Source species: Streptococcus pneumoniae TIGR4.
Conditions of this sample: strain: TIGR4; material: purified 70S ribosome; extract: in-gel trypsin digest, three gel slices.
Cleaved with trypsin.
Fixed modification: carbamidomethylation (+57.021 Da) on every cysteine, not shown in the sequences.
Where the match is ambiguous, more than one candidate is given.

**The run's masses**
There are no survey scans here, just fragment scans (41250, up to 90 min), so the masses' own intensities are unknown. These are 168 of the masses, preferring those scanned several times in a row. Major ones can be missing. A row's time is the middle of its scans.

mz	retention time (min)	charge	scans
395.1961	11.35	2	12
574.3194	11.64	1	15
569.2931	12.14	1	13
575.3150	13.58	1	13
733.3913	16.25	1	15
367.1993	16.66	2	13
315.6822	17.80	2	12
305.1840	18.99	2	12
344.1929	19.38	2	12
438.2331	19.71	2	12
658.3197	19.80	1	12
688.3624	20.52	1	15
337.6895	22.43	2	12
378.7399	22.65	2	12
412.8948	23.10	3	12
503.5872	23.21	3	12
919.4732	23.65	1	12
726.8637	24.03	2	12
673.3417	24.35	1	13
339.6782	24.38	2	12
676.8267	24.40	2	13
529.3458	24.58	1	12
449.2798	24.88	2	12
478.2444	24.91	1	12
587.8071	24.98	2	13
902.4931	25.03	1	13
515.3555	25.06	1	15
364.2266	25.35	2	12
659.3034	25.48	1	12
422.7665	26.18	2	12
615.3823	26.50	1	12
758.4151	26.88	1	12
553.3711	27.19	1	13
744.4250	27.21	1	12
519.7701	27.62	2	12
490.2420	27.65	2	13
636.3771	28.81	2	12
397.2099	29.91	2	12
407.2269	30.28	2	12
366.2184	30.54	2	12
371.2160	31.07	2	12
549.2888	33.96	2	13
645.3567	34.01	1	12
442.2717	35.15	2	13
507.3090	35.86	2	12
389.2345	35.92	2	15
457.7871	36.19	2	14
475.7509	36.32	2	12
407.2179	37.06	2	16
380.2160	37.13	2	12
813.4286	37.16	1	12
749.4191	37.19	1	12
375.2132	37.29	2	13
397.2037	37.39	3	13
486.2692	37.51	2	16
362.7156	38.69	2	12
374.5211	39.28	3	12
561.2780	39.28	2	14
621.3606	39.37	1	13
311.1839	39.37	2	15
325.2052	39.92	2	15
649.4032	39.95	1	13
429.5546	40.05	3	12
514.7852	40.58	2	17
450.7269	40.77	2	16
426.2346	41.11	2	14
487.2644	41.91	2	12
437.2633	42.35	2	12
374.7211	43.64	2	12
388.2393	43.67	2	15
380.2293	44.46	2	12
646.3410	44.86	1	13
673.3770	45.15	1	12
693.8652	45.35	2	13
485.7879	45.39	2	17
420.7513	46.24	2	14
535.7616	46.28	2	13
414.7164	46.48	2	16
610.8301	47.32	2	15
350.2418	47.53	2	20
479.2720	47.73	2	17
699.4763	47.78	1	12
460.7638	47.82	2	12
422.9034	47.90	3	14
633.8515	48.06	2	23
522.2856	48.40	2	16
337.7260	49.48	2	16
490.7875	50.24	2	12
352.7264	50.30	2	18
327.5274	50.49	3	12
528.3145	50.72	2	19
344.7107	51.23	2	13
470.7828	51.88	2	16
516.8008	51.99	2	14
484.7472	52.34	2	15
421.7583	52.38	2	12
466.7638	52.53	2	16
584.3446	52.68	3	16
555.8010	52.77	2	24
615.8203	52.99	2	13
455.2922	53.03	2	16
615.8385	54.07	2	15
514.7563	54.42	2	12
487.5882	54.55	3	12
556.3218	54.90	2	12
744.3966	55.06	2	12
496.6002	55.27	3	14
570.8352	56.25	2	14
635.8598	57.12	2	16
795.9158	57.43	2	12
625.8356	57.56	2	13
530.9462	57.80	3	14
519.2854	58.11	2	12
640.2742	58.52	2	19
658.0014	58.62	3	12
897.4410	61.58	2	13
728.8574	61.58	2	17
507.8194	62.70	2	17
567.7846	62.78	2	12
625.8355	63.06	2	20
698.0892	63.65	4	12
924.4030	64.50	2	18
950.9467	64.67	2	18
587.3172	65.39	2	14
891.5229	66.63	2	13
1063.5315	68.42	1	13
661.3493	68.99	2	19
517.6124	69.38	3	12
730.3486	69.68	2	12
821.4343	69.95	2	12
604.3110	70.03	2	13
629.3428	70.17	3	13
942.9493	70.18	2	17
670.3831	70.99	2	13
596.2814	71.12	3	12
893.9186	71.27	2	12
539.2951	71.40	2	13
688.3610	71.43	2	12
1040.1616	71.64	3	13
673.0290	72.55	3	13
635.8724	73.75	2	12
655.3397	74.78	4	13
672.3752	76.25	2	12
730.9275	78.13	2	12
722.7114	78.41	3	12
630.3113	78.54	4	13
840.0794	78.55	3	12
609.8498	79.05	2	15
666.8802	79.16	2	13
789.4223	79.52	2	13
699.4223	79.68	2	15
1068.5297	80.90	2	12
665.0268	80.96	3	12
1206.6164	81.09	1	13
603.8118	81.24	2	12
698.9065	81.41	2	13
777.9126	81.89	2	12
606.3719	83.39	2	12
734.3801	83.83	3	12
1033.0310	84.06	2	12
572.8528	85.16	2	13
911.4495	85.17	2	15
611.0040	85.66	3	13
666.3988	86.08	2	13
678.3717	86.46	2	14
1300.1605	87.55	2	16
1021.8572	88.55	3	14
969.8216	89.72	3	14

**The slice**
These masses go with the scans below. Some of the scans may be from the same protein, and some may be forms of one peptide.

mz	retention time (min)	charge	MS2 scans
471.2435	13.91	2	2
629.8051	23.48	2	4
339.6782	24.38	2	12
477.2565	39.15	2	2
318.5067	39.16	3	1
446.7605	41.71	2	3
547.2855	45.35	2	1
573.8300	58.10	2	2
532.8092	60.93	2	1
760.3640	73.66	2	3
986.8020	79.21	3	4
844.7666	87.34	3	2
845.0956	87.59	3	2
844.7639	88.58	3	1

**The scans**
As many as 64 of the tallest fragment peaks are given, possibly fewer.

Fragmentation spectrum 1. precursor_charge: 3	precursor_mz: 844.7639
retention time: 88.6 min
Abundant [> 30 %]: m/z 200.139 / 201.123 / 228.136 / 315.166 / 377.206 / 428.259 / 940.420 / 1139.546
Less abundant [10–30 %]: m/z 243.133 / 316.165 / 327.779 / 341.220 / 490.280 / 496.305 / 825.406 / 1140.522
Putative peptide: SLNLLEEVTSGHITVNGYDLTEK [strong]
From: Amino acid ABC transporter, ATP-binding protein (SP_1242, A0A0H2UQ97)
Peak identities:
| m/z | ion |
|---|---|
| 200.139 | int LN-CO |
| 201.123 | b2 |
| 228.136 | int LN |
| 243.133 | int LE |
| 315.166 | b3 |
| 341.220 | int LNL |
| 377.206 | y3 |
| 428.259 | b4 |
| 490.280 | y4 |
| 825.406 | y7 |
| 1139.546 | y10 |

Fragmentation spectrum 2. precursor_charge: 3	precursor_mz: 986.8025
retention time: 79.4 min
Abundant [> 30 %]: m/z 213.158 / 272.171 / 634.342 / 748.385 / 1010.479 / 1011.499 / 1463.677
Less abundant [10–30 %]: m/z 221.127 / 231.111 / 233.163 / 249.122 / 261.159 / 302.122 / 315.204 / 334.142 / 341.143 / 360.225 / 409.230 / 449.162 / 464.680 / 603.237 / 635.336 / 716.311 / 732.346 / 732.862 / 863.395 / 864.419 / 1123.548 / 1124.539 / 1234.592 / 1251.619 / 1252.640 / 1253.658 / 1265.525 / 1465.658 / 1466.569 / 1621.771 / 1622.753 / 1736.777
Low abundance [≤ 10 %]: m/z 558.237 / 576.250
Putative peptide: VIFTADGEFLEDGTPDQIFDNPQHPR [very strong]
From: Amino acid ABC transporter, ATP-binding protein (SP_1242, A0A0H2UQ97)
Peak identities:
| m/z | ion |
|---|---|
| 213.158 | b2 |
| 221.127 | int FT-CO |
| 231.111 | int FT-H2O |
| 233.163 | int IF-CO |
| 249.122 | int FT |
| 261.159 | int IF |
| 272.171 | y2 |
| 341.143 | int PDQ |
| 360.225 | b3 |
| 409.230 | y3 |
| 449.162 | int DGEF |
| 634.342 | y5 |
| 732.346 | y12++ |
| 748.385 | y6 |
| 863.395 | y7 |
| 1010.479 | y8 |
| 1123.548 | y9 |
| 1234.592 | y10-NH3 |
| 1251.619 | y10 |
| 1463.677 | y12 |
| 1621.771 | y14 |
| 1736.777 | y15 |

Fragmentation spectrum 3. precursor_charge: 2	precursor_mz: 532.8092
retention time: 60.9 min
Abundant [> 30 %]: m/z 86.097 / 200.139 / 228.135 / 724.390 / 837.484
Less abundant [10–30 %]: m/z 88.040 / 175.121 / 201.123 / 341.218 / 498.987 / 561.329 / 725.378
Putative peptide: NLIYTAITR [very strong]
From: ATP-dependent RecD2 DNA helicase (recD2, A0A0H2UNJ2)
Peak identities:
| m/z | ion |
|---|---|
| 86.097 | immonium L/I |
| 175.121 | y1 |
| 200.139 | a2 |
| 228.135 | b2 |
| 341.218 | b3 |
| 561.329 | y5 |
| 724.390 | y6 |
| 837.484 | y7 |

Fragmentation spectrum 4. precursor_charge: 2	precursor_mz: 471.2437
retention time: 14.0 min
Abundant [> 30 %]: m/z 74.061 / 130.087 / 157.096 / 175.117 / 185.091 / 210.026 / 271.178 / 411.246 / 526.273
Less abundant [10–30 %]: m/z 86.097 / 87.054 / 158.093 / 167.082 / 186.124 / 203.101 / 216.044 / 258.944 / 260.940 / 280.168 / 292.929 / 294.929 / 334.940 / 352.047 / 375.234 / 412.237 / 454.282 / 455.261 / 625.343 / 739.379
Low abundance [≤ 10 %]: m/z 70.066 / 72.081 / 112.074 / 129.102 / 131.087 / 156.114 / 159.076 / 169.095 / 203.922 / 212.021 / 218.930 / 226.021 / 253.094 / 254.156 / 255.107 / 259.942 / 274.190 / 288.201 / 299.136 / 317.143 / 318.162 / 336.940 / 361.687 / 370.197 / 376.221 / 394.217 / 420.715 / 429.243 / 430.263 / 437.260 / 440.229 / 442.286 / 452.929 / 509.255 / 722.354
Putative peptide: TTNVDHVR [very strong]
From: Amino acid ABC transporter, ATP-binding protein (SP_1242, A0A0H2UQ97)
Peak identities:
| m/z | ion |
|---|---|
| 72.081 | immonium V |
| 74.061 | a1 |
| 87.054 | immonium N |
| 158.093 | y1-NH3 |
| 175.117 | y1 |
| 185.091 | b2-H2O |
| 203.101 | b2 |
| 253.094 | int DH |
| 274.190 | y2 |
| 299.136 | b3-H2O |
| 317.143 | b3 |
| 361.687 | y6-NH3++ |
| 370.197 | y6++ |
| 394.217 | y3-NH3 |
| 411.246 | y3 |
| 420.715 | y7++ |
| 509.255 | y4-NH3 |
| 526.273 | y4 |
| 625.343 | y5 |
| 722.354 | y6-NH3 |
| 739.379 | y6 |

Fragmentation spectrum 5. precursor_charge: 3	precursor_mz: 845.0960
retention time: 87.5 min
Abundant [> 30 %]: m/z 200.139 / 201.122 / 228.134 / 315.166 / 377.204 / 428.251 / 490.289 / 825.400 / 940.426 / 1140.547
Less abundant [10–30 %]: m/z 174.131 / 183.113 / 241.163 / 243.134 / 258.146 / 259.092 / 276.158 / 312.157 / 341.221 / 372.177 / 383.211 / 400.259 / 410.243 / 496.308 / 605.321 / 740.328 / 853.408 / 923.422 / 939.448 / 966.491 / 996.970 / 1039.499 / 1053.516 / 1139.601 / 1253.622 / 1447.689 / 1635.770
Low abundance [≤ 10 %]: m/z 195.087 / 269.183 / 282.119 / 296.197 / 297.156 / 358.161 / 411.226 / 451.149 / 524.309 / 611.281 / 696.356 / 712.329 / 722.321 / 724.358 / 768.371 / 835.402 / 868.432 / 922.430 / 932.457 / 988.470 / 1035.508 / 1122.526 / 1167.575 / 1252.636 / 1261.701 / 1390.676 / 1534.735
Against scan 1, this peptide measures about 1.00 Da heavier. The peaks in common include that scan's b2, b3, b4, y3, y4 and y7. Shifted by that mass: that scan's y10 to 1140.547.
Putative peptide: SLNLLEEVTSGHITVN(deam)GYDLTEK [very strong]
From: Amino acid ABC transporter, ATP-binding protein (SP_1242, A0A0H2UQ97)
Peak identities:
| m/z | ion |
|---|---|
| 183.113 | b2-H2O |
| 195.087 | int GH |
| 200.139 | int LN-CO |
| 201.122 | b2 |
| 228.134 | int LN |
| 243.134 | int LE |
| 258.146 | y2-H2O |
| 259.092 | int EE |
| 276.158 | y2 |
| 282.119 | int SGH |
| 297.156 | b3-H2O |
| 315.166 | b3 |
| 341.221 | int LNL |
| 358.161 | int EEV |
| 372.177 | int LEE |
| 377.204 | y3 |
| 400.259 | a4 |
| 410.243 | b4-H2O |
| 411.226 | b4-NH3 |
| 428.251 | b4 |
| 451.149 | int N(deam)GYD |
| 490.289 | y4 |
| 524.309 | b5-NH3 |
| 605.321 | y5 |
| 724.358 | y13++ |
| 768.371 | y6 |
| 825.400 | y7 |
| 922.430 | y8-H2O |
| 932.457 | y17++ |
| 940.426 | y8 |
| 988.470 | y18-NH3++ |
| 996.970 | y18++ |
| 1039.499 | y9 |
| 1053.516 | y19++ |
| 1122.526 | y10-H2O |
| 1140.547 | y10 |
| 1253.622 | y11 |
| 1390.676 | y12 |
| 1447.689 | y13 |
| 1534.735 | y14 |
| 1635.770 | y15 |

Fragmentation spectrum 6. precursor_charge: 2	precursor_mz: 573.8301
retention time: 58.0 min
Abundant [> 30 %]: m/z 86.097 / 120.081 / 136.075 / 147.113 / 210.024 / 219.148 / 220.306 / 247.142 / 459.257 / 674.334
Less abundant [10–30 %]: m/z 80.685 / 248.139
Putative peptide: VFILTGGPGTGK [strong]
From: ATP-dependent RecD2 DNA helicase (recD2, A0A0H2UNJ2)
Peak identities:
| m/z | ion |
|---|---|
| 86.097 | immonium L/I |
| 120.081 | immonium F |
| 147.113 | y1 |
| 219.148 | a2 |
| 247.142 | b2 |
| 459.257 | y5 |
| 674.334 | y8 |

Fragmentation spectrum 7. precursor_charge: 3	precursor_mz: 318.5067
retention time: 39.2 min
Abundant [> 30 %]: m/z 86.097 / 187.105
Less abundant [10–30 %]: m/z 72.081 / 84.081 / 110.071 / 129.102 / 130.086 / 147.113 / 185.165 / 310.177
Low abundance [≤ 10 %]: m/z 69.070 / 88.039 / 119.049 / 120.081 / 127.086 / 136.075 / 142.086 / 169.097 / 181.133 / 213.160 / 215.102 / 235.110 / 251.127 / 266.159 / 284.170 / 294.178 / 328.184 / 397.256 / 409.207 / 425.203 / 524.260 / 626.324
Putative peptide: IDVNDLHK [strong]
From: Amino acid ABC transporter, ATP-binding protein (SP_1242, A0A0H2UQ97)
Peak identities:
| m/z | ion |
|---|---|
| 72.081 | immonium V |
| 84.081 | immonium K-NH3 |
| 86.097 | immonium L/I |
| 88.039 | immonium D |
| 110.071 | immonium H |
| 129.102 | y1-H2O |
| 130.086 | y1-NH3 |
| 147.113 | y1 |
| 215.102 | int DV |
| 266.159 | y2-H2O |
| 284.170 | y2 |
| 310.177 | b3-H2O |
| 328.184 | b3 |
| 397.256 | y3 |
| 425.203 | b4-NH3 |
| 626.324 | y5 |

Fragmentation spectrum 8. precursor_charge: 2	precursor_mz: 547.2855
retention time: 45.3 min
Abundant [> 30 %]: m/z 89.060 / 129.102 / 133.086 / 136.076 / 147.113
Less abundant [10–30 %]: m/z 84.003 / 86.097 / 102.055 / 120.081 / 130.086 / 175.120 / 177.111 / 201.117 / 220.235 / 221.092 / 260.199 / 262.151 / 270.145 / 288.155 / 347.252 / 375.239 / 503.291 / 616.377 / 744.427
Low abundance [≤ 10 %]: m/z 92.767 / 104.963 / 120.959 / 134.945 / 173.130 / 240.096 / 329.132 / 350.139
Putative peptide: YGEQLQISR [very strong]
From: ATP-dependent RecD2 DNA helicase (recD2, A0A0H2UNJ2)
Peak identities:
| m/z | ion |
|---|---|
| 86.097 | immonium L/I |
| 102.055 | immonium E |
| 136.076 | immonium Y |
| 175.120 | y1 |
| 221.092 | b2 |
| 262.151 | y2 |
| 350.139 | b3 |
| 375.239 | y3 |
| 503.291 | y4 |
| 616.377 | y5 |
| 744.427 | y6 |

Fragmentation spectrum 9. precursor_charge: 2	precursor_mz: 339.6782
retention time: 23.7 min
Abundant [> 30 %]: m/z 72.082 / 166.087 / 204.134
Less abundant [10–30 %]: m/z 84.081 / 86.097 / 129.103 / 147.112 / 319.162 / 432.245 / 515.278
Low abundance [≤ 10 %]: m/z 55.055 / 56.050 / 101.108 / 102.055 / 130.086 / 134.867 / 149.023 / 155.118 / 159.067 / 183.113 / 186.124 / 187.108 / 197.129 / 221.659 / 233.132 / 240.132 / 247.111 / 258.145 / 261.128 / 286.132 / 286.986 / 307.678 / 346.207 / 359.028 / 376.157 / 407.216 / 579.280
Putative peptide: none found

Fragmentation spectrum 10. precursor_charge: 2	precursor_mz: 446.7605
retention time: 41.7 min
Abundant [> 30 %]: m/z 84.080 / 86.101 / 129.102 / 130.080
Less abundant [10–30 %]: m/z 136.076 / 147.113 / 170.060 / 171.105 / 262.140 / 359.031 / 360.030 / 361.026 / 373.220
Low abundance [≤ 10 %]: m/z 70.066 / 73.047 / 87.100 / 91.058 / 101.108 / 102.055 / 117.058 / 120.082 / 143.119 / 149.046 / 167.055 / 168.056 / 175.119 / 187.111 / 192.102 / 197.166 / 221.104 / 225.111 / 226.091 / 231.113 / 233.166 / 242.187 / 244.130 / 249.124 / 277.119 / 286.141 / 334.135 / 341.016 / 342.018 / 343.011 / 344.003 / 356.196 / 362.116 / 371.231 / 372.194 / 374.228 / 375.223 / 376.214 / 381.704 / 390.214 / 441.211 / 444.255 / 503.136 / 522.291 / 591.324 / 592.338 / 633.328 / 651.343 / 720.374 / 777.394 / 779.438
Putative peptide: LKEFLDK [very strong]
From: Amino acid ABC transporter, ATP-binding protein (SP_1242, A0A0H2UQ97)
Peak identities:
| m/z | ion |
|---|---|
| 84.080 | immonium K-NH3 |
| 101.108 | immonium K |
| 102.055 | immonium E |
| 120.082 | immonium F |
| 129.102 | y1-H2O |
| 147.113 | y1 |
| 242.187 | b2 |
| 244.130 | y2-H2O |
| 262.140 | y2 |
| 371.231 | b3 |
| 375.223 | y3 |
| 381.704 | y6-NH3++ |
| 390.214 | y6++ |
| 522.291 | y4 |
| 633.328 | y5-H2O |
| 651.343 | y5 |
| 779.438 | y6 |

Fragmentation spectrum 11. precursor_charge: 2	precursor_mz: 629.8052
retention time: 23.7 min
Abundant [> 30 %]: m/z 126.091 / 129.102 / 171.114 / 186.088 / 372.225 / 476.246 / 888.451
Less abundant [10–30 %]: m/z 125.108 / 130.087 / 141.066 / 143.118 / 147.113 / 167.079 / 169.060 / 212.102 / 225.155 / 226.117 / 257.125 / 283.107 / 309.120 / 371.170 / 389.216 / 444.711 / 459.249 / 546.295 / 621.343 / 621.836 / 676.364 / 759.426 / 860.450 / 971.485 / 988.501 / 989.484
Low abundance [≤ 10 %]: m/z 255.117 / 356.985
Putative peptide: ANANPDSLSGGQK [very strong]
From: Amino acid ABC transporter, ATP-binding protein (SP_1242, A0A0H2UQ97)
Peak identities:
| m/z | ion |
|---|---|
| 129.102 | y1-H2O |
| 130.087 | y1-NH3 |
| 147.113 | y1 |
| 169.060 | b2-NH3 |
| 186.088 | b2 |
| 212.102 | int NP |
| 257.125 | b3 |
| 371.170 | b4 |
| 389.216 | y4 |
| 476.246 | y5 |
| 676.364 | y7 |
| 888.451 | y9 |

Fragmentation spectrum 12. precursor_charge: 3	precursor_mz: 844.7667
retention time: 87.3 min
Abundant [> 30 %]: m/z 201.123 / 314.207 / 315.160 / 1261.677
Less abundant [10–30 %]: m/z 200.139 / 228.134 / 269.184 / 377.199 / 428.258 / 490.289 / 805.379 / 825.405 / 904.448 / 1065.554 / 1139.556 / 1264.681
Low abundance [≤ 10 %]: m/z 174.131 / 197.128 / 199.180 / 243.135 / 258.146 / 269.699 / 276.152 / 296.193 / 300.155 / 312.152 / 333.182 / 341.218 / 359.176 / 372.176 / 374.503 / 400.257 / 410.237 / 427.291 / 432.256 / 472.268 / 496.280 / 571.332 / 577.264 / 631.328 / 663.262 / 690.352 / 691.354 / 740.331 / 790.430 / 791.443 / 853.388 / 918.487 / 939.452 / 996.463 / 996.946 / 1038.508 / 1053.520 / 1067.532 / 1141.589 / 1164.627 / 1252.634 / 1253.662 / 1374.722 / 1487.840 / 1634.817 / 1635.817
Same precursor as scan 1. Recurring here: scan 1's b2, b3, b4, y3, y4, y7 and y10.
Putative peptide: SLNLLEEVTSGHITVNGYDLTEK [very strong]
From: Amino acid ABC transporter, ATP-binding protein (SP_1242, A0A0H2UQ97)
Peak identities:
| m/z | ion |
|---|---|
| 201.123 | b2 |
| 258.146 | y2-H2O |
| 276.152 | y2 |
| 315.160 | b3 |
| 341.218 | int LNL |
| 372.176 | int LEE |
| 377.199 | y3 |
| 400.257 | a4 |
| 410.237 | b4-H2O |
| 428.258 | b4 |
| 472.268 | y4-H2O |
| 490.289 | y4 |
| 825.405 | y7 |
| 939.452 | y8 |
| 996.463 | y18++ |
| 1038.508 | y9 |
| 1139.556 | y10 |
| 1252.634 | y11 |
| 1634.817 | y15 |
| 1635.817 | y15 13C |
Probable co-eluting peptide: TVLLPVFQVQMVASR, 2+, precursor 844.48. Ions: b3 314.207, b4 427.291, y4 432.256, y6 691.354, y8 918.487, y9 1065.554, y11 1261.677, y13 1487.840

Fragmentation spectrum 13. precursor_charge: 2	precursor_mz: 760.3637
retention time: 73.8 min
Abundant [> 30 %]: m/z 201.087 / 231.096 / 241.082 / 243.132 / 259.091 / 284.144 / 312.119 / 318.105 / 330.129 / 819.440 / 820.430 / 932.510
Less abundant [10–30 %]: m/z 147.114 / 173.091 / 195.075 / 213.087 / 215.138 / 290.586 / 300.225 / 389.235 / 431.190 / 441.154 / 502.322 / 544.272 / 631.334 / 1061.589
Putative peptide: EEAEELGMELLEK [very strong]
From: Amino acid ABC transporter, ATP-binding protein (SP_1242, A0A0H2UQ97)
Peak identities:
| m/z | ion |
|---|---|
| 147.114 | y1 |
| 173.091 | int EA-CO |
| 201.087 | int EA |
| 215.138 | int EL-CO |
| 231.096 | a2 |
| 241.082 | b2-H2O |
| 243.132 | int EL |
| 259.091 | b2 |
| 312.119 | b3-H2O |
| 330.129 | b3 |
| 389.235 | y3 |
| 441.154 | b4-H2O |
| 502.322 | y4 |
| 819.440 | y7 |
| 932.510 | y8 |

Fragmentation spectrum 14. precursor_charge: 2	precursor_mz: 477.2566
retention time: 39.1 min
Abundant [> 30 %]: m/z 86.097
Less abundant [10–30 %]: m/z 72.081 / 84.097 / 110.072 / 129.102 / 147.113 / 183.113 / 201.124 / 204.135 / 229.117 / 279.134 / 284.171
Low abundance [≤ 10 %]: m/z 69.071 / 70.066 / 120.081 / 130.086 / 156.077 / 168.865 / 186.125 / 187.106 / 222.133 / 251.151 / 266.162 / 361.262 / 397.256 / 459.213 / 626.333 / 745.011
The same neutral mass as scan 7, at another charge and at about the same time. Recurring here: scan 7's y1, y2, y3 and y5.
Putative peptide: IDVNDLHK [very strong]
From: Amino acid ABC transporter, ATP-binding protein (SP_1242, A0A0H2UQ97)
Peak identities:
| m/z | ion |
|---|---|
| 72.081 | immonium V |
| 86.097 | immonium L/I |
| 110.072 | immonium H |
| 129.102 | y1-H2O |
| 130.086 | y1-NH3 |
| 147.113 | y1 |
| 201.124 | a2 |
| 229.117 | b2 |
| 251.151 | int LH |
| 266.162 | y2-H2O |
| 284.171 | y2 |
| 397.256 | y3 |
| 626.333 | y5 |

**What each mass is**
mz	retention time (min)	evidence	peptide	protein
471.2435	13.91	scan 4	TTNVDHVR	Amino acid ABC transporter, ATP-binding protein (A0A0H2UQ97)
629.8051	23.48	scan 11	ANANPDSLSGGQK	Amino acid ABC transporter, ATP-binding protein (A0A0H2UQ97)
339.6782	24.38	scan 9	unknown	-
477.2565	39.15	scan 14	IDVNDLHK	Amino acid ABC transporter, ATP-binding protein (A0A0H2UQ97)
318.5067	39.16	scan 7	IDVNDLHK	Amino acid ABC transporter, ATP-binding protein (A0A0H2UQ97)
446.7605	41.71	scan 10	LKEFLDK	Amino acid ABC transporter, ATP-binding protein (A0A0H2UQ97)
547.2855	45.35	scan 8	YGEQLQISR	recD2
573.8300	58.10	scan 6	VFILTGGPGTGK	recD2
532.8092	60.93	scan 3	NLIYTAITR	recD2
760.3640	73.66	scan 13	EEAEELGMELLEK	Amino acid ABC transporter, ATP-binding protein (A0A0H2UQ97)
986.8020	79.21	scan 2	VIFTADGEFLEDGTPDQIFDNPQHPR	Amino acid ABC transporter, ATP-binding protein (A0A0H2UQ97)
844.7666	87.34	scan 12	SLNLLEEVTSGHITVNGYDLTEK	Amino acid ABC transporter, ATP-binding protein (A0A0H2UQ97)
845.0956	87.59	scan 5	SLNLLEEVTSGHITVN(deam)GYDLTEK	Amino acid ABC transporter, ATP-binding protein (A0A0H2UQ97)
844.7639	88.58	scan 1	SLNLLEEVTSGHITVNGYDLTEK	Amino acid ABC transporter, ATP-binding protein (A0A0H2UQ97)

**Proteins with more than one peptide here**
- Scans 1, 2, 4, 5, 7, 10, 11, 12, 13 and 14: 7 peptides of Amino acid ABC transporter, ATP-binding protein (SP_1242, A0A0H2UQ97). These scans cover residues 6-13, 50-80, 115-127, 134-146 and 210-242 of its 246 residues.
- Scans 3, 6 and 8: 3 peptides of ATP-dependent RecD2 DNA helicase (recD2, A0A0H2UNJ2). These scans cover residues 68-76, 348-359 and 693-701 of its 788 residues.